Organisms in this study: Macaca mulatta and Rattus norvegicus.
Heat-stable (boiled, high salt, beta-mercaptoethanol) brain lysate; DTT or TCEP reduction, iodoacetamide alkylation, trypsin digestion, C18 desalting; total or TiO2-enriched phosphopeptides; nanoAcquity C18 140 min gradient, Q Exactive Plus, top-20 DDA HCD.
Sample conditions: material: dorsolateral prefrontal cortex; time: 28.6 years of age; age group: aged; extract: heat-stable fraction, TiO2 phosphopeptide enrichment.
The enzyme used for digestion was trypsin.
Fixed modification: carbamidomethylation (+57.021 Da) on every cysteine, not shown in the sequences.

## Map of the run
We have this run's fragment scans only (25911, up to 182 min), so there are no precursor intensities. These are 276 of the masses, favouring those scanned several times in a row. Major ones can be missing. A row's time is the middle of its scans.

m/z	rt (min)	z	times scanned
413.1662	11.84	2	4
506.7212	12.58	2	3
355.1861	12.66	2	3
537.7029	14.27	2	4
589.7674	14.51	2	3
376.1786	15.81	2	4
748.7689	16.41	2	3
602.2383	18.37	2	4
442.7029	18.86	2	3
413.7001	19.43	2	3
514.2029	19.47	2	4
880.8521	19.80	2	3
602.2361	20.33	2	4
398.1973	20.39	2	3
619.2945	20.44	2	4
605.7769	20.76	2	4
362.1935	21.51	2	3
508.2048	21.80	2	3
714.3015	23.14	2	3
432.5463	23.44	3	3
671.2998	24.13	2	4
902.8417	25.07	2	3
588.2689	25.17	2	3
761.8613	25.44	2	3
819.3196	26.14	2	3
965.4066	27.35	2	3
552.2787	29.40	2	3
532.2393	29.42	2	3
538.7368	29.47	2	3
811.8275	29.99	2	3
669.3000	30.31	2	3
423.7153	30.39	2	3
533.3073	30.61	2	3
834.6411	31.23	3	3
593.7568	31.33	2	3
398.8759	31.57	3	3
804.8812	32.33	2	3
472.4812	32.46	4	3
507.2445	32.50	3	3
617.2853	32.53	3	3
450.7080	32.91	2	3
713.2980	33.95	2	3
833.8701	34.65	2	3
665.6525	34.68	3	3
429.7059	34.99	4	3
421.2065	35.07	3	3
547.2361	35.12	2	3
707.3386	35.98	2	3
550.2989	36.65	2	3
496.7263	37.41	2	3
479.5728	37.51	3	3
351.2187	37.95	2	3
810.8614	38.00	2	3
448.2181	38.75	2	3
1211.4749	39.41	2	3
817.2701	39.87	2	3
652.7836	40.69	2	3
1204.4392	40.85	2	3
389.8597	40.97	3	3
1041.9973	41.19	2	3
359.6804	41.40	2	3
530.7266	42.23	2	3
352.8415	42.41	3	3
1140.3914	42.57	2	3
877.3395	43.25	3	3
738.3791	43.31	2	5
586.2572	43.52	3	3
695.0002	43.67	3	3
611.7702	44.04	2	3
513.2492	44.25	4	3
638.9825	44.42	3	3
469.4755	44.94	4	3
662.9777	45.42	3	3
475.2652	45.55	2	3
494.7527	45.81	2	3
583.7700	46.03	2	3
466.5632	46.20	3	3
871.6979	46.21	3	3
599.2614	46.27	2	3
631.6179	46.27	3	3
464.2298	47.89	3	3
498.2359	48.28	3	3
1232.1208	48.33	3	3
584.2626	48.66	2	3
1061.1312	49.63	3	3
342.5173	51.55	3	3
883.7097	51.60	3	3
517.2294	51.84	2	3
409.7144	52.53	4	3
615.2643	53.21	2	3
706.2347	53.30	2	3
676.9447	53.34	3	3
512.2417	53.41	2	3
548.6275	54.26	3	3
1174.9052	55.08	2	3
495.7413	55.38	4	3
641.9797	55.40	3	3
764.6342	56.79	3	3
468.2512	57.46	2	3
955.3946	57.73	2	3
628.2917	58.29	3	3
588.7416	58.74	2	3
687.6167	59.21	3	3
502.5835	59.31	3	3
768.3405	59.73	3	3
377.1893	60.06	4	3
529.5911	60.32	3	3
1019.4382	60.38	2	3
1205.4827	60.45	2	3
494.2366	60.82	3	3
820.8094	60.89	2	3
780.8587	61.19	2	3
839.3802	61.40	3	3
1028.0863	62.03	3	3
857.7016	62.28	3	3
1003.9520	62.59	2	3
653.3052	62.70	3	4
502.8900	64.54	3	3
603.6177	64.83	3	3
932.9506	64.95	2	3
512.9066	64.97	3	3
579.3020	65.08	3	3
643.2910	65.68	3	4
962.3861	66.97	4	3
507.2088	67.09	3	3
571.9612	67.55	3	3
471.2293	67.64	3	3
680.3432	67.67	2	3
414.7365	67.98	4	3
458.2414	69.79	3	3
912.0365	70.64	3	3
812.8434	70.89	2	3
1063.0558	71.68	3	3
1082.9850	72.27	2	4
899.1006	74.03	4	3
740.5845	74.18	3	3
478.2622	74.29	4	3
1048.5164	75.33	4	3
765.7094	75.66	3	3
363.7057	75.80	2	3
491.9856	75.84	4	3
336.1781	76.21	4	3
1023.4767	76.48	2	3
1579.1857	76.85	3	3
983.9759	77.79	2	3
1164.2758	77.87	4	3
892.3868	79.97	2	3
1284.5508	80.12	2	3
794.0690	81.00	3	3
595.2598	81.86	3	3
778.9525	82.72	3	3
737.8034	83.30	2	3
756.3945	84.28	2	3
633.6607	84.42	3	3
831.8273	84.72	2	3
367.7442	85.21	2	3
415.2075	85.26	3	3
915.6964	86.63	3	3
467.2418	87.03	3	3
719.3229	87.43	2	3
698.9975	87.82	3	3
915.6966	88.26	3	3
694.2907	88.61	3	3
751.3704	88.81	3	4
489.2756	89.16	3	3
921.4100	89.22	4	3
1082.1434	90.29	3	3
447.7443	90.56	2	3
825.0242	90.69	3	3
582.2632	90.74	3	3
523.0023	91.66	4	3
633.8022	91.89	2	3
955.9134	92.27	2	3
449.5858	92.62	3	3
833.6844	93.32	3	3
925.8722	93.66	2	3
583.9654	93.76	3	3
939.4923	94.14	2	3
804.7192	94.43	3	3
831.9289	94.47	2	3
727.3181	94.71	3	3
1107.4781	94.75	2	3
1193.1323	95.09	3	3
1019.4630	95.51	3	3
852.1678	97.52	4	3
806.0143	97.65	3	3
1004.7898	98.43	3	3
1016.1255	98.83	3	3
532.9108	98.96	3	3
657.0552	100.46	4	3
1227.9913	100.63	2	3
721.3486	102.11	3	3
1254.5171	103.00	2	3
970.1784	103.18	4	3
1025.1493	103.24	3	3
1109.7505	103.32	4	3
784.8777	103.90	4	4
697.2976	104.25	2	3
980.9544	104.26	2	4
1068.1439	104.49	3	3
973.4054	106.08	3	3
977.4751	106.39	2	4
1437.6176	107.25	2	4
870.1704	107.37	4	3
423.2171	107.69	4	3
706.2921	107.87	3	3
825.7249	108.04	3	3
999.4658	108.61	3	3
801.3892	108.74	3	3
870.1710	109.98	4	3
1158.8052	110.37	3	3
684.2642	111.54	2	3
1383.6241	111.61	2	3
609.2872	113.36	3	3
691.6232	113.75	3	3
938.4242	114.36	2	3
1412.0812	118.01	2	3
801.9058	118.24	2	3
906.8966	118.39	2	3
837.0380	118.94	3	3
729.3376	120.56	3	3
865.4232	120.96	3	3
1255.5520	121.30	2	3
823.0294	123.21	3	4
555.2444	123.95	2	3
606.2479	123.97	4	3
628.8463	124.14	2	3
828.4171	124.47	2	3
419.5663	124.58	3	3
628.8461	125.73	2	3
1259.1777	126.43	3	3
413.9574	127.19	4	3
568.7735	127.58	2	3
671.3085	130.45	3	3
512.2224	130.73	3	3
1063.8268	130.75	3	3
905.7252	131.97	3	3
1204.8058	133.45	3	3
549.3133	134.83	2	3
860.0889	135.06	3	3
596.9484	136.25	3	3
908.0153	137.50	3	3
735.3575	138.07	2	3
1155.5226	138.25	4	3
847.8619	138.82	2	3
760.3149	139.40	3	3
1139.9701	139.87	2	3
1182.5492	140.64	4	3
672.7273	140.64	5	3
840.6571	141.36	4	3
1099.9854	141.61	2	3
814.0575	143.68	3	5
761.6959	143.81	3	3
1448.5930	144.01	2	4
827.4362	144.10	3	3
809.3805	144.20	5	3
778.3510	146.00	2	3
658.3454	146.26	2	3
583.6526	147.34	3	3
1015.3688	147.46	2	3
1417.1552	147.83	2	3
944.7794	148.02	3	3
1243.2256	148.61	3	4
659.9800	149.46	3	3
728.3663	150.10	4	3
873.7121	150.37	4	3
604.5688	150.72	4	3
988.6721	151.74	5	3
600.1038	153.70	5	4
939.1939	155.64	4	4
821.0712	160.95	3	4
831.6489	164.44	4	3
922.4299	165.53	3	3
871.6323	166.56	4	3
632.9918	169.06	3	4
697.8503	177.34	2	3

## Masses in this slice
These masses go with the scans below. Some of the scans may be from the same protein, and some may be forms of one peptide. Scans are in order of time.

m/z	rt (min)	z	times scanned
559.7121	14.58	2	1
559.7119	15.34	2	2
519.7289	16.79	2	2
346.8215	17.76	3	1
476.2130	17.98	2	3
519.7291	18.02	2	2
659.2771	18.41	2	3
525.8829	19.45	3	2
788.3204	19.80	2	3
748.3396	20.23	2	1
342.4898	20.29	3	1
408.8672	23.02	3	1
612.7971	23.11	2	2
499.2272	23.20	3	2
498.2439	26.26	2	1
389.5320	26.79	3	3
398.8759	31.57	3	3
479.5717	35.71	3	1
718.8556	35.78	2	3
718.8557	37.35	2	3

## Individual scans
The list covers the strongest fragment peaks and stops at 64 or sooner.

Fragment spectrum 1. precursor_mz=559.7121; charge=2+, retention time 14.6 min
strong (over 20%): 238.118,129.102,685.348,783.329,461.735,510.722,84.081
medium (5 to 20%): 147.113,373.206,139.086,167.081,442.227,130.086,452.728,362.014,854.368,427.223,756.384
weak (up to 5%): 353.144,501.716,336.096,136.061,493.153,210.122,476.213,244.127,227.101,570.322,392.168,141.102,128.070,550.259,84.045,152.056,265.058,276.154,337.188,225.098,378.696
Labelled peaks:
ion	m/z
y1 +K	147.11
y2 +E	276.15
y3 +P	373.21
y6 +DKS[+79.9663]	783.33
y6(2+)	392.17
y7 +A	854.37
y8(2+) +P	476.21
b2 +S[+79.9663]P	265.06
b3 +A	336.10
y1-H2O	129.10
y1-NH3	130.09
y4-H3PO4	442.23
y5-H3PO4	570.32
y6-H3PO4	685.35
y7-H3PO4	756.38
y7-H3PO4(2+)	378.70
y8-H3PO4(2+)	427.22
b2-H3PO4	167.08
b3-H3PO4	238.12
b4-H3PO4	353.14
parent-H3PO4(2+)	510.72
internal PE	227.10
internal DK	244.13
imm E-H2O	84.05
imm K-NH3	84.08
Suggested sequence: S[+79.9663]PADKS[+79.9663]PEK [very strong]
Source protein: Neurofilament heavy polypeptide (NEFH, A0A5F7ZGF5)

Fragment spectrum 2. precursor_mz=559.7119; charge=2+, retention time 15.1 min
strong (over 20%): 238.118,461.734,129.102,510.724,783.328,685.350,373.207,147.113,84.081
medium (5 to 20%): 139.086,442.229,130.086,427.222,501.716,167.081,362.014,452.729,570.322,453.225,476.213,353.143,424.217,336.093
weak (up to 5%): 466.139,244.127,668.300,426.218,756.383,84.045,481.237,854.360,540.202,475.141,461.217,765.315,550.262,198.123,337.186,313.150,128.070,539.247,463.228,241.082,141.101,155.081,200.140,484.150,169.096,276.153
Same precursor as scan 1. Recurring here: that scan's b3, y1, y2, y3, y6, y7 and y8(2+).
Labelled peaks:
ion	m/z
y1 +K	147.11
y2 +E	276.15
y3 +P	373.21
y4 +S[+79.9663]	540.20
y5 +K	668.30
y6 +D	783.33
y7 +A	854.36
y8(2+) +P	476.21
b3 +S[+79.9663]PA	336.09
y1-H2O	129.10
y1-NH3	130.09
y4-H3PO4	442.23
y5-H3PO4	570.32
y6-H3PO4	685.35
y6-H2O	765.32
y7-H3PO4	756.38
y8-H3PO4(2+)	427.22
b2-H3PO4	167.08
b3-H3PO4	238.12
b4-H3PO4	353.14
b5-H3PO4	481.24
parent-H3PO4(2+)	510.72
internal PA-CO	141.10
internal PA	169.10
internal DK	244.13
imm E-H2O	84.05
imm K-NH3	84.08
Suggested sequence: S[+79.9663]PADKS[+79.9663]PEK [very strong]
Source protein: Neurofilament heavy polypeptide (NEFH, A0A5F7ZGF5)

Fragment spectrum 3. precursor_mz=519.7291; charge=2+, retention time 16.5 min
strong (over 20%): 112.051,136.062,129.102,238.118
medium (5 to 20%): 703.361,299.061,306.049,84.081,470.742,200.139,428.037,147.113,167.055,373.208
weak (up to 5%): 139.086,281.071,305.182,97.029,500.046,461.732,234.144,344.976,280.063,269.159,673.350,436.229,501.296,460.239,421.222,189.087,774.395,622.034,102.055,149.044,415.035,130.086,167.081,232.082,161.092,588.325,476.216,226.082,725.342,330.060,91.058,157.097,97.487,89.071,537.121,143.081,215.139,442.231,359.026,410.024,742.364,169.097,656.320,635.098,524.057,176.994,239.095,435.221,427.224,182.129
Relative to scan 2, the neutral mass is about 79.97 Da lighter. The peaks in common include that scan's y1 and y3. Moved by the same mass, divided by the ion's charge: that scan's y4 to 460.24, y6 to 703.36, y7 to 774.40, y8(2+) to 436.23.
Labelled peaks:
ion	m/z
y1 +K	147.11
y3 +PE	373.21
y4 +S	460.24
y6 +DK	703.36
y7 +A	774.40
y8(2+) +P	436.23
y1-H2O	129.10
y1-NH3	130.09
y4-H2O	442.23
y8-H2O(2+)	427.22
b2-H3PO4	167.08
b3-H3PO4	238.12
parent-H3PO4(2+)	470.74
imm K-NH3	84.08
imm E	102.06
Suggested sequence: S[+79.9663]PADKSPEK [very strong]
Source protein: Neurofilament heavy polypeptide (NEFH, A0A5F7ZGF5)

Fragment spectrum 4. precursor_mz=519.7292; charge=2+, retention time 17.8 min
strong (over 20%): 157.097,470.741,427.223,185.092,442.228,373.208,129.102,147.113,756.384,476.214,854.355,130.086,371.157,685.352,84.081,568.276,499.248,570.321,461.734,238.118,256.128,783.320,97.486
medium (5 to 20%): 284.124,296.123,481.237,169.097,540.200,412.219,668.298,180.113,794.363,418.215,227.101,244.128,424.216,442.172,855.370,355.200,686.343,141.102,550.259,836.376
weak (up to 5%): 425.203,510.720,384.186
Relative to scan 2, the neutral mass is about 79.97 Da lighter. The peaks in common include that scan's y1, y3, y4, y5, y6, y7 and y8(2+). Moved by the same mass: scan 2's b3 to 256.13.
Labelled peaks:
ion	m/z
y1 +K	147.11
y3 +PE	373.21
y4 +S[+79.9663]	540.20
y5 +K	668.30
y6 +D	783.32
y7 +A	854.36
y8(2+) +P	476.21
b2 +SP	185.09
b3 +A	256.13
b4 +D	371.16
b5 +K	499.25
y1-H2O	129.10
y1-NH3	130.09
y3-H2O	355.20
y4-H3PO4	442.23
y5-H3PO4	570.32
y6-H3PO4	685.35
y7-H3PO4	756.38
y8-H3PO4(2+)	427.22
b3-H2O	238.12
b5-H2O	481.24
b6-H3PO4	568.28
b8-H3PO4	794.36
a2	157.10
parent-H3PO4(2+)	470.74
parent-H2O(2+)	510.72
internal PA-CO	141.10
internal PA	169.10
internal PE	227.10
internal DK	244.13
internal PAD	284.12
internal PADK	412.22
imm K-NH3	84.08
Suggested sequence: SPADKS[+79.9663]PEK [very strong]
Source protein: Neurofilament heavy polypeptide (NEFH, A0A5F7ZGF5)

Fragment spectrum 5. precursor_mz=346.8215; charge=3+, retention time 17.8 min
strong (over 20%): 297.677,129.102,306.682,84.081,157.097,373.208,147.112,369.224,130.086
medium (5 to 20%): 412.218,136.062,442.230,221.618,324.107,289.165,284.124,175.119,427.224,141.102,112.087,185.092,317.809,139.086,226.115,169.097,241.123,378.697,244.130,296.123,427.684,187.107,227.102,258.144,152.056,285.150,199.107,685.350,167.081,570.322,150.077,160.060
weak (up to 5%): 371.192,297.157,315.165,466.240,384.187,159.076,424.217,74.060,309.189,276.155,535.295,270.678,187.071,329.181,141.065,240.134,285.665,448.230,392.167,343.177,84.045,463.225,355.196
The same neutral mass as scan 4, in a different charge state and at about the same time. Recurring here: scan 4's b2, y1 and y3.
Labelled peaks:
ion	m/z
y1 +K	147.11
y1(2+)	74.06
y2 +E	276.16
y3 +P	373.21
y3(2+)	187.11
y6(2+) +DKS[+79.9663]	392.17
y7(2+) +A	427.68
y8(3+) +P	317.81
b2 +SP	185.09
y1-H2O	129.10
y1-NH3	130.09
y2-H2O	258.14
y3-H2O	355.20
y4-H3PO4	442.23
y4-H3PO4(2+)	221.62
y5-H3PO4	570.32
y5-H3PO4(2+)	285.67
y6-H3PO4	685.35
y6-H3PO4(2+)	343.18
y7-H3PO4(2+)	378.70
y8-H3PO4(2+)	427.22
b2-H2O	167.08
b5-H2O(2+)	241.12
a2	157.10
internal PAD	284.12
internal ADK	315.17
internal PADK	412.22
imm E-H2O	84.05
imm K-NH3	84.08
Suggested sequence: SPADKS[+79.9663]PEK [very strong]
Source protein: Neurofilament heavy polypeptide (NEFH, A0A5F7ZGF5)

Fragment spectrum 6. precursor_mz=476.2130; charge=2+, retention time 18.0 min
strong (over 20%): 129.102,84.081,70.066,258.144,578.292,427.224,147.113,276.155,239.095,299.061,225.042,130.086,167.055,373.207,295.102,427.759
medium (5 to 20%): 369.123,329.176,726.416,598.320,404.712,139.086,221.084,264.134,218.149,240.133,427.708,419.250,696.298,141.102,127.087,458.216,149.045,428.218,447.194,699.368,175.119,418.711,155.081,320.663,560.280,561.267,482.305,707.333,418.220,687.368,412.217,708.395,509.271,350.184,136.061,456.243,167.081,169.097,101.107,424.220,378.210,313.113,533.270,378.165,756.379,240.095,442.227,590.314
Against scan 5, the neutral mass is about 87.03 Da lighter. Recurring here: that scan's y1, y2 and y3.
Labelled peaks:
ion	m/z
y1 +K	147.11
y2 +E	276.16
y3 +P	373.21
b2 +PA	169.10
b4 +DK	412.22
y1-H2O	129.10
y1-NH3	130.09
y2-H2O	258.14
y4-H3PO4	442.23
b6-H3PO4	578.29
b7-H3PO4	707.33
a2	141.10
parent-H3PO4(2+)	427.22
imm P	70.07
imm K-NH3	84.08
imm K	101.11
Suggested sequence: PADKS[+79.9663]PEK [very strong]
Source protein: Neurofilament heavy polypeptide (NEFH, A0A5F7ZGF5)

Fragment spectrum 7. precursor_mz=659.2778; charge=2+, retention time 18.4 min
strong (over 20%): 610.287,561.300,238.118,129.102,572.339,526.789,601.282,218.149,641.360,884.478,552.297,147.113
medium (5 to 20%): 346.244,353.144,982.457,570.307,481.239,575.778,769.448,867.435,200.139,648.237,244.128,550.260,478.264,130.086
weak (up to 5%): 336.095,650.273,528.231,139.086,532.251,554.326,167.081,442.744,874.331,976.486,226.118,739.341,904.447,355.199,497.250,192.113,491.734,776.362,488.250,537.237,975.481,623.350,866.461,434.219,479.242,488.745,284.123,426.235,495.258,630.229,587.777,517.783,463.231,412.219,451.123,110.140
Relative to scan 1, the neutral mass is about 199.13 Da heavier. Recurring here: scan 1's b3 and y1. Moved by the same mass, divided by the ion's charge: scan 1's y3 to 572.34 (y5 here), y6 to 982.46 (y8 here), y6(2+) to 491.73 (y8(2+) here), y8(2+) to 575.78 (y10(2+) here).
Labelled peaks:
ion	m/z
y1 +K	147.11
y2 +A	218.15
y3 +K	346.24
y5 +PE	572.34
y6 +S[+79.9663]	739.34
y7 +K	867.44
y7(2+)	434.22
y8 +D	982.46
y8(2+)	491.73
y10(2+) +PA	575.78
b3 +S[+79.9663]PA	336.10
b4 +D	451.12
y1-H2O	129.10
y1-NH3	130.09
y2-H2O	200.14
y5-H2O	554.33
y6-H3PO4	641.36
y7-H3PO4	769.45
y8-H3PO4	884.48
y8-H3PO4(2+)	442.74
y9-H3PO4(2+)	478.26
y10-H3PO4(2+)	526.79
b2-H3PO4	167.08
b3-H3PO4	238.12
b4-H3PO4	353.14
b5-H3PO4	481.24
b6-H3PO4	648.24
b8-H3PO4	874.33
b10-H3PO4(2+)	537.24
parent-H3PO4(2+)	610.29
parent-H2O(2+)	650.27
internal DK	244.13
internal PAD	284.12
internal PEK	355.20
internal PADK	412.22
internal PEKA	426.24
Suggested sequence: S[+79.9663]PADKS[+79.9663]PEKAK [very strong]
Source protein: Neurofilament heavy polypeptide (NEFH, A0A5F7ZGF5)

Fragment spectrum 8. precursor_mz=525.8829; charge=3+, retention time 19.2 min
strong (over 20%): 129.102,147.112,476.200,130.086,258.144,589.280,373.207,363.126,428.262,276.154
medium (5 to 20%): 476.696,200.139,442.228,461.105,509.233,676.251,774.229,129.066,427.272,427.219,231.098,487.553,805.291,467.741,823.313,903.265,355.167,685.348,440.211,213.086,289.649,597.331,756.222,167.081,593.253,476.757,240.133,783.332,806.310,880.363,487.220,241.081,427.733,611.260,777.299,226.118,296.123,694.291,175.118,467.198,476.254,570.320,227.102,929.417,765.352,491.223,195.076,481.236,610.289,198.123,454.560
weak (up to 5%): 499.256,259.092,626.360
Relative to scan 1, this peptide measures about 457.22 Da heavier. Recurring here: that scan's y1, y2, y3 and y6.
Labelled peaks:
ion	m/z
y1 +K	147.11
y2 +E	276.15
y3 +P	373.21
y6 +DKS[+79.9663]	783.33
b2 +EE	259.09
y1-H2O	129.10
y1-NH3	130.09
y2-H2O	258.14
y4-H3PO4	442.23
y5-H3PO4	570.32
y6-H3PO4	685.35
y8-H3PO4(2+)	427.22
y11-H3PO4(2+)	610.29
b2-H2O	241.08
b4-H2O	440.21
a2	231.10
Suggested sequence: EEAKS[+79.9663]PADKS[+79.9663]PEK [very strong]
Source protein: Neurofilament heavy polypeptide (NEFH, A0A5F7ZGF5)

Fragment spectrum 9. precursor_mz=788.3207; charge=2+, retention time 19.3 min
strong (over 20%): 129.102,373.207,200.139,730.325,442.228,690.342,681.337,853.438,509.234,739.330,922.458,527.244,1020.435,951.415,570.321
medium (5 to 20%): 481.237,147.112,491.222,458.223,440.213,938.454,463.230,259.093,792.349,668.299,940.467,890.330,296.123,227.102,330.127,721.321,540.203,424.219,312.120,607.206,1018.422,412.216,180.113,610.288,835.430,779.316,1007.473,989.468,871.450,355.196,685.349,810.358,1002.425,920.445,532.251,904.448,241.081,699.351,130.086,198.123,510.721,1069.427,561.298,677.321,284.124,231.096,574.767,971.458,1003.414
Same neutral mass as scan 8, in a different charge state and at about the same time. Recurring here: scan 8's b2, y1 and y3.
Labelled peaks:
ion	m/z
y1 +K	147.11
y3 +PE	373.21
y4 +S[+79.9663]	540.20
y5 +K	668.30
y8 +PAD	951.42
b2 +EE	259.09
b3 +A	330.13
b4 +K	458.22
y1-H2O	129.10
y1-NH3	130.09
y3-H2O	355.20
y4-H3PO4	442.23
y5-H3PO4	570.32
y6-H3PO4	685.35
y8-H3PO4	853.44
y9-H3PO4	1020.44
y9-H3PO4(2+)	510.72
y10-H3PO4(2+)	574.77
y11-H3PO4(2+)	610.29
b2-H2O	241.08
b3-H2O	312.12
b4-H2O	440.21
b5-H3PO4	527.24
b5-H2O	607.21
b8-H3PO4	810.36
b8-H2O	890.33
b9-H3PO4	938.45
b9-H2O	1018.42
a2	231.10
parent-H3PO4(2+)	739.33
parent-H2O(2+)	779.32
internal AK	200.14
internal PE	227.10
internal PAD	284.12
internal PADK	412.22
Suggested sequence: EEAKS[+79.9663]PADKS[+79.9663]PEK [very strong]
Source protein: Neurofilament heavy polypeptide (NEFH, A0A5F7ZGF5)

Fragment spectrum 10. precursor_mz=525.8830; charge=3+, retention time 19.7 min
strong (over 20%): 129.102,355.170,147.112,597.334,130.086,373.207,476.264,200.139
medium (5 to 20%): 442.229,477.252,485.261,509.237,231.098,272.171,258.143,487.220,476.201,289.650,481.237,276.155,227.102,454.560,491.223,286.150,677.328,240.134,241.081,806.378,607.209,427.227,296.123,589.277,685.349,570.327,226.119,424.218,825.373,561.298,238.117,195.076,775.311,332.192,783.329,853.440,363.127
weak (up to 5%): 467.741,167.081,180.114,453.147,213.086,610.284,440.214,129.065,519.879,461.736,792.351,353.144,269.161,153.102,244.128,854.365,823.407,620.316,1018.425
The same precursor as scan 8. The peaks in common include scan 8's y1, y2, y3 and y6.
Labelled peaks:
ion	m/z
y1 +K	147.11
y2 +E	276.16
y3 +P	373.21
y6 +DKS[+79.9663]	783.33
y7 +A	854.37
y1-H2O	129.10
y1-NH3	130.09
y2-H2O	258.14
y4-H3PO4	442.23
y5-H3PO4	570.33
y6-H3PO4	685.35
y8-H3PO4	853.44
y8-H3PO4(2+)	427.23
y11-H3PO4(2+)	610.28
b2-H2O	241.08
b4-H2O	440.21
b5-H2O	607.21
b9-H2O	1018.43
a2	231.10
parent-H2O(3+)	519.88
Suggested sequence: EEAKS[+79.9663]PADKS[+79.9663]PEK [very strong]
Source protein: Neurofilament heavy polypeptide (NEFH, A0A5F7ZGF5)

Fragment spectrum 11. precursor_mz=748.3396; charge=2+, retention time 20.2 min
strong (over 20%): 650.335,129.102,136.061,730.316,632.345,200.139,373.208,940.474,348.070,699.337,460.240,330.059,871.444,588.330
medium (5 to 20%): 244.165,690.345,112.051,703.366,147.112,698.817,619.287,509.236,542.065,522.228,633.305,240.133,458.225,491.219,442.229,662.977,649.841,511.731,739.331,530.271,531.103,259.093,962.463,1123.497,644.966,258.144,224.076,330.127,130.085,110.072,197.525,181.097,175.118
Relative to scan 9, the neutral mass is about 79.96 Da lighter. Recurring here: scan 9's b2, b3, b4, y1 and y3. Moved by the same mass: that scan's y4 to 460.24, y5 to 588.33, y8 to 871.44.
Labelled peaks:
ion	m/z
y1 +K	147.11
y3 +PE	373.21
y4 +S	460.24
y5 +K	588.33
y6 +D	703.37
y8 +PA	871.44
y11(2+) +AKS[+79.9663]	619.29
b2 +EE	259.09
b3 +A	330.13
b4 +K	458.23
y1-H2O	129.10
y1-NH3	130.09
y2-H2O	258.14
y4-H2O	442.23
y9-H3PO4	940.47
parent-H3PO4(2+)	699.34
parent-H2O(2+)	739.33
Suggested sequence: EEAKS[+79.9663]PADKSPEK [very strong]
Source protein: Neurofilament heavy polypeptide (NEFH, A0A5F7ZGF5)

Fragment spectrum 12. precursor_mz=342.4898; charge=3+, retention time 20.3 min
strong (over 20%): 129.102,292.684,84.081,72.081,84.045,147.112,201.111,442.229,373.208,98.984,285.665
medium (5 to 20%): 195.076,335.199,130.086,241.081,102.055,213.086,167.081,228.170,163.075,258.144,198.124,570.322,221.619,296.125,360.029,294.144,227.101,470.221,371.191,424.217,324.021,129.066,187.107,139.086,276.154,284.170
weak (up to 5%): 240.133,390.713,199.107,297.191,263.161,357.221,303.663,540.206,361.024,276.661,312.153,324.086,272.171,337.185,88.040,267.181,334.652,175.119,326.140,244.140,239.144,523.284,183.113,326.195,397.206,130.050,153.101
Labelled peaks:
ion	m/z
y1 +K	147.11
y2 +E	276.15
y3 +P	373.21
y3(2+)	187.11
y4 +S[+79.9663]	540.21
y5(2+) +K	334.65
y1-H2O	129.10
y1-NH3	130.09
y2-H2O	258.14
y4-H3PO4	442.23
y4-H3PO4(2+)	221.62
y5-H3PO4	570.32
y5-H3PO4(2+)	285.67
y5-NH3(2+)	326.14
y6-H3PO4(2+)	335.20
b2-H2O	241.08
a1	102.06
imm V	72.08
imm E-H2O	84.05
imm K-NH3	84.08
Suggested sequence: EEVKS[+79.9663]PEK [very strong]
Source protein: Neurofilament heavy polypeptide (NEFH, A0A5F7ZGF5)

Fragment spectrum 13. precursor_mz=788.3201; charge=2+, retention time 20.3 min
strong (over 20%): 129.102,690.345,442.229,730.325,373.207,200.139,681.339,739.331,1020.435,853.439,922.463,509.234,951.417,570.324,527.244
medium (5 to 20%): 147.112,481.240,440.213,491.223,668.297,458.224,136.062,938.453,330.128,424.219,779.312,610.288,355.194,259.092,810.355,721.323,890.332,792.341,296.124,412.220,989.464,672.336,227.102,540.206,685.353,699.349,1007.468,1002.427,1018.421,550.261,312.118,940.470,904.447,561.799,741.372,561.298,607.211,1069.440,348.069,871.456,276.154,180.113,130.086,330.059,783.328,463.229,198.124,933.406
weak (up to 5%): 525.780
Same precursor as scan 9. The peaks in common include scan 9's b2, b3, b4, y1, y3, y4, y5 and y8.
Labelled peaks:
ion	m/z
y1 +K	147.11
y2 +E	276.15
y3 +P	373.21
y4 +S[+79.9663]	540.21
y5 +K	668.30
y6 +D	783.33
y8 +PA	951.42
b2 +EE	259.09
b3 +A	330.13
b4 +K	458.22
y1-H2O	129.10
y1-NH3	130.09
y3-H2O	355.19
y4-H3PO4	442.23
y5-H3PO4	570.32
y6-H3PO4	685.35
y8-H3PO4	853.44
y8-H2O	933.41
y9-H3PO4	1020.44
y11-H3PO4(2+)	610.29
b3-H2O	312.12
b4-H2O	440.21
b5-H3PO4	527.24
b5-H2O	607.21
b8-H3PO4	810.36
b8-H2O	890.33
b9-H3PO4	938.45
b9-H2O	1018.42
parent-H3PO4(2+)	739.33
parent-H2O(2+)	779.31
internal AK	200.14
internal PE	227.10
internal PADK	412.22
Suggested sequence: EEAKS[+79.9663]PADKS[+79.9663]PEK [very strong]
Source protein: Neurofilament heavy polypeptide (NEFH, A0A5F7ZGF5)

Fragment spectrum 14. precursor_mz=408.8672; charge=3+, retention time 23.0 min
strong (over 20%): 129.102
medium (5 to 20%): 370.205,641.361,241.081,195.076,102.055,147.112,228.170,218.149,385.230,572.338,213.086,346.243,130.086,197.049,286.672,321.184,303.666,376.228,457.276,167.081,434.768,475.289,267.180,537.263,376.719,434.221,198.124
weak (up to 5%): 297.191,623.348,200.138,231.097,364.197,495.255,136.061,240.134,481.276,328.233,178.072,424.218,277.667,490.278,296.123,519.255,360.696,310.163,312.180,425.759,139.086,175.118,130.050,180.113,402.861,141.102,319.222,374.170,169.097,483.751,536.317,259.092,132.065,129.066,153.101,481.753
Compared with scan 12, the neutral mass is about 199.13 Da heavier. Shared peaks include that scan's y1. Moved by the same mass, divided by the ion's charge: scan 12's y2 to 475.29 (y4 here), y3 to 572.34 (y5 here), y3(2+) to 286.67 (y5(2+) here), y5(2+) to 434.22 (y7(2+) here).
Labelled peaks:
ion	m/z
y1 +K	147.11
y2 +A	218.15
y3 +K	346.24
y4 +E	475.29
y5 +P	572.34
y5(2+)	286.67
y7(2+) +KS[+79.9663]	434.22
y8(2+) +V	483.75
b2 +EE	259.09
y1-H2O	129.10
y1-NH3	130.09
y2-H2O	200.14
y3-H2O	328.23
y4-H2O	457.28
y5-H2O(2+)	277.67
y6-H3PO4	641.36
y6-H3PO4(2+)	321.18
y7-H3PO4(2+)	385.23
y8-H3PO4(2+)	434.77
b2-H2O	241.08
a1	102.06
a2	231.10
parent-H2O(3+)	402.86
Suggested sequence: EEVKS[+79.9663]PEKAK [very strong]
Source protein: Neurofilament heavy polypeptide (NEFH, A0A5F7ZGF5)

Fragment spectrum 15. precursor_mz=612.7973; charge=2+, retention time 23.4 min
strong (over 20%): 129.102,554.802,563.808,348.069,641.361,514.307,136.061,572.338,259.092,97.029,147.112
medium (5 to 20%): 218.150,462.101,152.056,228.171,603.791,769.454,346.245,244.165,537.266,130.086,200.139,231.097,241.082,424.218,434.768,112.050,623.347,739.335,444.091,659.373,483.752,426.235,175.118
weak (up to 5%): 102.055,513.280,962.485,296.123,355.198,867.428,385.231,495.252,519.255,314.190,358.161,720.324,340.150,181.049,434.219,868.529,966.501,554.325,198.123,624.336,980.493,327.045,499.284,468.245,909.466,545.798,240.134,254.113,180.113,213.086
Same neutral mass as scan 14, in a different charge state and at about the same time. Recurring here: that scan's b2, y1, y2, y3, y5, y7(2+) and y8(2+).
Labelled peaks:
ion	m/z
y1 +K	147.11
y2 +A	218.15
y3 +K	346.25
y5 +PE	572.34
y6 +S[+79.9663]	739.34
y7 +K	867.43
y7(2+)	434.22
y8 +V	966.50
y8(2+)	483.75
b2 +EE	259.09
b3 +V	358.16
y1-H2O	129.10
y1-NH3	130.09
y2-H2O	200.14
y5-H2O	554.33
y6-H3PO4	641.36
y7-H3PO4	769.45
y7-H3PO4(2+)	385.23
y8-H3PO4	868.53
y8-H3PO4(2+)	434.77
y9-H3PO4(2+)	499.28
b2-H2O	241.08
b3-H2O	340.15
b4-H2O	468.25
b8-H3PO4	909.47
b9-H3PO4	980.49
a1	102.06
a2	231.10
parent-H3PO4(2+)	563.81
parent-H2O(2+)	603.79
internal PEK	355.20
internal PEKA	426.24
Suggested sequence: EEVKS[+79.9663]PEKAK [very strong]
Source protein: Neurofilament heavy polypeptide (NEFH, A0A5F7ZGF5)

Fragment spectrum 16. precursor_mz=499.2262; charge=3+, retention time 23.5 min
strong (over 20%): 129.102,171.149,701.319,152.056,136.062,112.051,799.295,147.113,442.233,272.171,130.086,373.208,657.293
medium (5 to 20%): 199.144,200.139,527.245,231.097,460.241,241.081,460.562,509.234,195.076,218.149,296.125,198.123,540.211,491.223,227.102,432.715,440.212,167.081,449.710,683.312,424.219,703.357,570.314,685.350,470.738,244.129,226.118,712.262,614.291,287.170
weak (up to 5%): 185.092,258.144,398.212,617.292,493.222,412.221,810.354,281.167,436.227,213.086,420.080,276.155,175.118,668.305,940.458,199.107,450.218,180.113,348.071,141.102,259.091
Same neutral mass as scan 11, at another charge, but 3 min later. Recurring here: scan 11's b2, y1, y3, y4 and y6.
Labelled peaks:
ion	m/z
y1 +K	147.11
y2 +E	276.16
y3 +P	373.21
y4 +S	460.24
y6 +DK	703.36
y8(2+) +PA	436.23
b2 +EE	259.09
y1-H2O	129.10
y1-NH3	130.09
y2-H2O	258.14
y4-H2O	442.23
y6-H2O	685.35
y9-H3PO4(2+)	470.74
b2-H2O	241.08
b4-H2O	440.21
b5-H3PO4	527.25
b8-H3PO4	810.35
a2	231.10
parent-H2O(3+)	493.22
internal PADK	412.22
Suggested sequence: EEAKS[+79.9663]PADKSPEK [strong]
Source protein: Neurofilament heavy polypeptide (NEFH, A0A5F7ZGF5)

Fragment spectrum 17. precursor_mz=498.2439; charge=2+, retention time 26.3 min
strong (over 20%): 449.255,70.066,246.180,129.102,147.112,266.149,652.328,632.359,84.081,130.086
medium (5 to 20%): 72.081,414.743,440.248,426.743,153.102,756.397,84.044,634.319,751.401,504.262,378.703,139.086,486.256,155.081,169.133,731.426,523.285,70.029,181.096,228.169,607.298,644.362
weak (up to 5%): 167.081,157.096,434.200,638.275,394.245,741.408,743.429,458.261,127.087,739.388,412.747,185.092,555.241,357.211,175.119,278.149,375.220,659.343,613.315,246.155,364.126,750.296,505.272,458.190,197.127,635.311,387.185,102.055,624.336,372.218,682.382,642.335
Labelled peaks:
ion	m/z
y1 +K	147.11
y2 +V	246.18
y3 +E	375.22
y4 +E	504.26
y5 +K	632.36
y6 +V	731.43
y7(2+) +P	414.74
b3 +S[+79.9663]PV	364.13
y1-H2O	129.10
y1-NH3	130.09
y2-H2O	228.17
y3-H2O	357.21
y4-H2O	486.26
b2-H3PO4	167.08
b3-H3PO4	266.15
b4-H3PO4	394.25
b5-H3PO4	523.29
b6-H3PO4	652.33
b7-H3PO4	751.40
parent-H3PO4(2+)	449.26
internal PV-CO	169.13
internal PV	197.13
internal KEE	387.19
imm P	70.07
imm V	72.08
imm E-H2O	84.04
imm K-NH3	84.08
imm E	102.06
Suggested sequence: S[+79.9663]PVKEEVK [very strong]
Source protein: Neurofilament heavy polypeptide (NEFH, A0A5F7ZGF5)

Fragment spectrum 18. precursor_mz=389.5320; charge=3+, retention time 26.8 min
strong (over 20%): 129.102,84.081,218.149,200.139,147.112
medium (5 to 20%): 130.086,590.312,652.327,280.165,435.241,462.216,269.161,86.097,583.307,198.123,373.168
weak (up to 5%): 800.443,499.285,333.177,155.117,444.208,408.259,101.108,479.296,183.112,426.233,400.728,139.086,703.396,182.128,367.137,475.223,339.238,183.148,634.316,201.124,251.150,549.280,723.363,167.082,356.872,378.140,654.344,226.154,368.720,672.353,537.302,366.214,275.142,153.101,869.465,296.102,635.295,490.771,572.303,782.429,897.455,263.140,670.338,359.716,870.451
Labelled peaks:
ion	m/z
y1 +K	147.11
y2 +A	218.15
y3 +D	333.18
y4 +E	462.22
y5 +K	590.31
y6 +L	703.40
y7 +P	800.44
y7(2+)	400.73
b2 +AK	200.14
b3 +S[+79.9663]	367.14
b8(2+)	475.22
y1-H2O	129.10
y1-NH3	130.09
y2-NH3	201.12
y4-H2O	444.21
y5-H2O	572.30
y8-H3PO4	869.47
y8-H3PO4(2+)	435.24
y9-H3PO4(2+)	499.29
b2-H2O	182.13
b2-NH3	183.11
b3-H3PO4	269.16
b4-H3PO4	366.21
b5-H3PO4	479.30
b7-H3PO4(2+)	368.72
b8-H3PO4(2+)	426.23
parent-H3PO4(3+)	356.87
internal KS[+79.9663]	296.10
internal PLK	339.24
internal KED	373.17
internal S[+79.9663]PL	378.14
internal PLKED	583.31
internal PLKEDA	654.34
imm K-NH3	84.08
imm L/I	86.10
imm K	101.11
Suggested sequence: AKS[+79.9663]PLKEDAK [very strong]
Source protein: Neurofilament heavy polypeptide (NEFH, A0A5F7ZGF5)

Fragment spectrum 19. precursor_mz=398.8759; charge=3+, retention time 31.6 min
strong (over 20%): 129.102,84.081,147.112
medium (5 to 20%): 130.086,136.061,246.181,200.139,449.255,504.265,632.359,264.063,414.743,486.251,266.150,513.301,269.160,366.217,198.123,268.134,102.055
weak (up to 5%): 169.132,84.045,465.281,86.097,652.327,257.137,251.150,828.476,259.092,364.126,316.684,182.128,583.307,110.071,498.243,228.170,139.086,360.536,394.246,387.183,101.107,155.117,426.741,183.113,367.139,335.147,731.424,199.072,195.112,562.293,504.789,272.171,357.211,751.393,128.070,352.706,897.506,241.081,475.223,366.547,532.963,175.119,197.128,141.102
Relative to scan 17, the neutral mass is about 199.13 Da heavier. Recurring here: scan 17's y1, y2, y4, y5, y6 and y7(2+).
Labelled peaks:
ion	m/z
y1 +K	147.11
y2 +V	246.18
y4 +EE	504.27
y5 +K	632.36
y5(2+)	316.68
y6 +V	731.42
y6(2+)	366.22
y7 +P	828.48
y7(2+)	414.74
y8(2+) +S[+79.9663]	498.24
y9(2+) +K	562.29
b2 +AK	200.14
b3 +S[+79.9663]	367.14
b8(2+)	475.22
y1-H2O	129.10
y1-NH3	130.09
y2-H2O	228.17
y3-H2O	357.21
y4-H2O	486.25
y8-H3PO4	897.51
y8-H3PO4(2+)	449.26
y9-H3PO4(2+)	513.30
b2-H2O	182.13
b2-NH3	183.11
b3-H3PO4	269.16
b5-H3PO4	465.28
internal S[+79.9663]PV	364.13
internal PVKEE	583.31
imm E-H2O	84.05
imm K-NH3	84.08
imm K	101.11
imm E	102.06
Suggested sequence: AKS[+79.9663]PVKEEVK [very strong]
Source protein: Neurofilament heavy polypeptide (NEFH, A0A5F7ZGF5)

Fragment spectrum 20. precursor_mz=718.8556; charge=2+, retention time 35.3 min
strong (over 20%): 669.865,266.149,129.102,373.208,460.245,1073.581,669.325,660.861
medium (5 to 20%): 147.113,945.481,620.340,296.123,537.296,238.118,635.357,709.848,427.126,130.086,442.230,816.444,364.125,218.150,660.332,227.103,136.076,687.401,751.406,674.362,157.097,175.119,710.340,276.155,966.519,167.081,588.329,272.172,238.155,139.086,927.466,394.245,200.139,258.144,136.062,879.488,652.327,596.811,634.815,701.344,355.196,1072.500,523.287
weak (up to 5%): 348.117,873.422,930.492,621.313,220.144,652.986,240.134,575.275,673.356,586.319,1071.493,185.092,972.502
Against scan 12, this peptide measures about 411.25 Da heavier. Shared peaks include that scan's y1, y2 and y3.
Labelled peaks:
ion	m/z
y1 +K	147.11
y2 +E	276.16
y3 +P	373.21
y4 +S	460.25
y5 +K	588.33
y6 +V	687.40
y7 +E	816.44
y8 +E	945.48
y9 +K	1073.58
y9(2+)	537.30
y11(2+) +PV	635.36
b3 +S[+79.9663]PV	364.13
y1-H2O	129.10
y1-NH3	130.09
y2-H2O	258.14
y3-H2O	355.20
y4-H2O	442.23
y8-H2O	927.47
b2-H3PO4	167.08
b3-H3PO4	266.15
b4-H3PO4	394.25
b5-H3PO4	523.29
b6-H3PO4	652.33
b8-H3PO4	879.49
b9-H3PO4	966.52
b11-H3PO4(2+)	596.81
parent-H3PO4(2+)	669.87
parent-H2O(2+)	709.85
parent-NH3(2+)	710.34
internal SP-CO	157.10
internal SP	185.09
internal PE	227.10
Suggested sequence: S[+79.9663]PVKEEVKSPEK [very strong]
Source protein: Neurofilament heavy polypeptide (NEFH, A0A5F7ZGF5)

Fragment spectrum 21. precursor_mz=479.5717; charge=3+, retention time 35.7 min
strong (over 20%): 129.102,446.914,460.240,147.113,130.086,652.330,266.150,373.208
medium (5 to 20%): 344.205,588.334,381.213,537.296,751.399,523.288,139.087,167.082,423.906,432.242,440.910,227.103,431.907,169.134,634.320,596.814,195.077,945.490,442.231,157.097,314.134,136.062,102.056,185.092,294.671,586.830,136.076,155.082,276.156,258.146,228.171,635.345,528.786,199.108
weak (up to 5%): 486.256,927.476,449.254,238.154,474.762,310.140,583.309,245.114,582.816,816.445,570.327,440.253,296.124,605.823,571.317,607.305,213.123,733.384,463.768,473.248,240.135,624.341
Same neutral mass as scan 20, at another charge and at about the same time. Recurring here: scan 20's y1, y2, y3, y4, y5, y7, y8 and y9(2+).
Labelled peaks:
ion	m/z
y1 +K	147.11
y2 +E	276.16
y3 +P	373.21
y4 +S	460.24
y5 +K	588.33
y5(2+)	294.67
y6(2+) +V	344.21
y7 +E	816.45
y8 +E	945.49
y8(2+)	473.25
y9(2+) +K	537.30
y10(2+) +V	586.83
y11(3+) +P	423.91
y1-H2O	129.10
y1-NH3	130.09
y2-H2O	258.15
y4-H2O	442.23
y5-H2O	570.33
y8-H2O	927.48
y9-NH3(2+)	528.79
b2-H3PO4	167.08
b3-H3PO4	266.15
b5-H3PO4	523.29
b6-H3PO4	652.33
b7-H3PO4	751.40
b8-H3PO4(2+)	440.25
b11-H3PO4(2+)	596.81
parent-H3PO4(3+)	446.91
internal SP-CO	157.10
internal SP	185.09
internal PE-CO	199.11
internal PE	227.10
internal VK	228.17
internal SPE-H2O	296.12
internal SPE	314.13
internal VKEE	486.26
internal PVKEE	583.31
imm E	102.06
Suggested sequence: S[+79.9663]PVKEEVKSPEK [very strong]
Source protein: Neurofilament heavy polypeptide (NEFH, A0A5F7ZGF5)

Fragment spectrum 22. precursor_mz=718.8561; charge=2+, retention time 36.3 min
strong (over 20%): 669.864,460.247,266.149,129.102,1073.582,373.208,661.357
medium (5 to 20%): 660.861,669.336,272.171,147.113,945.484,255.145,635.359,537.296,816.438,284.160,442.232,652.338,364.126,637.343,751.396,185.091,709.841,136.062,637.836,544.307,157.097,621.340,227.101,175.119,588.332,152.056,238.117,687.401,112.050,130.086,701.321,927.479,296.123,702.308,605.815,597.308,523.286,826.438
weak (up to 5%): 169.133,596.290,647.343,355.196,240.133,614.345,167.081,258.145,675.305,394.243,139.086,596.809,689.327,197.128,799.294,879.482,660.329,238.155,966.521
Same precursor as scan 20. The peaks in common include that scan's y4, y5, y6, y7, y8, y9, y9(2+) and y11(2+).
Labelled peaks:
ion	m/z
y1 +K	147.11
y3 +PE	373.21
y4 +S	460.25
y5 +K	588.33
y6 +V	687.40
y7 +E	816.44
y8 +E	945.48
y9 +K	1073.58
y9(2+)	537.30
y11(2+) +PV	635.36
b3 +S[+79.9663]PV	364.13
y1-H2O	129.10
y1-NH3	130.09
y2-H2O	258.15
y3-H2O	355.20
y4-H2O	442.23
y8-H2O	927.48
b2-H3PO4	167.08
b3-H3PO4	266.15
b4-H3PO4	394.24
b5-H3PO4	523.29
b6-H3PO4	652.34
b7-H3PO4	751.40
b8-H3PO4	879.48
b9-H3PO4	966.52
b11-H3PO4(2+)	596.81
parent-H3PO4(2+)	669.86
parent-H2O(2+)	709.84
internal SP-CO	157.10
internal PV-CO	169.13
internal SP	185.09
internal PV	197.13
internal PE	227.10
b11-H3PO4(2+) 13C	597.31
Suggested sequence: S[+79.9663]PVKEEVKSPEK [very strong]
Source protein: Neurofilament heavy polypeptide (NEFH, A0A5F7ZGF5)

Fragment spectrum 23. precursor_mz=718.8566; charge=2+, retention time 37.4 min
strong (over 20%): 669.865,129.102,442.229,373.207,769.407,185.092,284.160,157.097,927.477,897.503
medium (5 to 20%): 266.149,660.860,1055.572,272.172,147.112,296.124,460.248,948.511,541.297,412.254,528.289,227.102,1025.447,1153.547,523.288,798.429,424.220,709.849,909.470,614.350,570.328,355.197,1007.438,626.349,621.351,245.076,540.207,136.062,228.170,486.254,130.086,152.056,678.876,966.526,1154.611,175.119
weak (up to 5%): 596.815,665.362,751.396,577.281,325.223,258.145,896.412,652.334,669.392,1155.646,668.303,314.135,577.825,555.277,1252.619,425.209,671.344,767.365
Against scan 12, this peptide measures about 411.25 Da heavier. The peaks in common include that scan's y1, y3 and y4.
Labelled peaks:
ion	m/z
y1 +K	147.11
y3 +PE	373.21
y4 +S[+79.9663]	540.21
y5 +K	668.30
y6 +V	767.37
y7 +E	896.41
y8 +E	1025.45
y9 +K	1153.55
y9(2+)	577.28
y10 +V	1252.62
b2 +SP	185.09
b3 +V	284.16
b4 +K	412.25
b5 +E	541.30
b7 +EV	769.41
b8 +K	897.50
y1-H2O	129.10
y1-NH3	130.09
y2-H2O	258.15
y3-H2O	355.20
y4-H3PO4	442.23
y5-H3PO4	570.33
y6-H3PO4	669.39
y7-H3PO4	798.43
y8-H3PO4	927.48
y8-H2O	1007.44
y9-H3PO4	1055.57
y9-H3PO4(2+)	528.29
y10-H3PO4(2+)	577.83
y11-H3PO4(2+)	626.35
b3-H2O	266.15
b5-H2O	523.29
b6-H2O	652.33
b7-H2O	751.40
b9-H3PO4	966.53
b11-H3PO4(2+)	596.82
a2	157.10
parent-H3PO4(2+)	669.87
parent-H2O(2+)	709.85
internal PE	227.10
internal VK	228.17
internal PVK	325.22
internal VKEE	486.25
Suggested sequence: SPVKEEVKS[+79.9663]PEK [very strong]
Source protein: Neurofilament heavy polypeptide (NEFH, A0A5F7ZGF5)

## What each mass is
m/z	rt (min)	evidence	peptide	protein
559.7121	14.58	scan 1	S[+79.9663]PADKS[+79.9663]PEK	NEFH
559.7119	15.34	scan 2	S[+79.9663]PADKS[+79.9663]PEK	NEFH
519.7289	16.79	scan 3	S[+79.9663]PADKSPEK	NEFH
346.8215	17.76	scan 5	SPADKS[+79.9663]PEK	NEFH
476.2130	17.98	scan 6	PADKS[+79.9663]PEK	NEFH
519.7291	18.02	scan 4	SPADKS[+79.9663]PEK	NEFH
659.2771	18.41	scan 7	S[+79.9663]PADKS[+79.9663]PEKAK	NEFH
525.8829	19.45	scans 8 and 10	EEAKS[+79.9663]PADKS[+79.9663]PEK	NEFH
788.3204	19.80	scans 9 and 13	EEAKS[+79.9663]PADKS[+79.9663]PEK	NEFH
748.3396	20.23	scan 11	EEAKS[+79.9663]PADKSPEK	NEFH
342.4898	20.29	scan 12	EEVKS[+79.9663]PEK	NEFH
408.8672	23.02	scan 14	EEVKS[+79.9663]PEKAK	NEFH
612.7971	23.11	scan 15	EEVKS[+79.9663]PEKAK	NEFH
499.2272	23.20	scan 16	EEAKS[+79.9663]PADKSPEK	NEFH
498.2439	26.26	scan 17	S[+79.9663]PVKEEVK	NEFH
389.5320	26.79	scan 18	AKS[+79.9663]PLKEDAK	NEFH
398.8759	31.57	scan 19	AKS[+79.9663]PVKEEVK	NEFH
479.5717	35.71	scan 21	S[+79.9663]PVKEEVKSPEK	NEFH
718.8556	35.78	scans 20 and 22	S[+79.9663]PVKEEVKSPEK	NEFH
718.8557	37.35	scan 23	SPVKEEVKS[+79.9663]PEK	NEFH

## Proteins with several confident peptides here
- Scans 1, 2, 3, 4, 5, 6, 7, 8, 9, 10, 11, 12, 13, 14, 15, 16, 17, 18, 19, 20, 21, 22 and 23: 10 peptides of Neurofilament heavy polypeptide (NEFH, A0A5F7ZGF5). These scans cover residues 769-805 of its 1017 residues.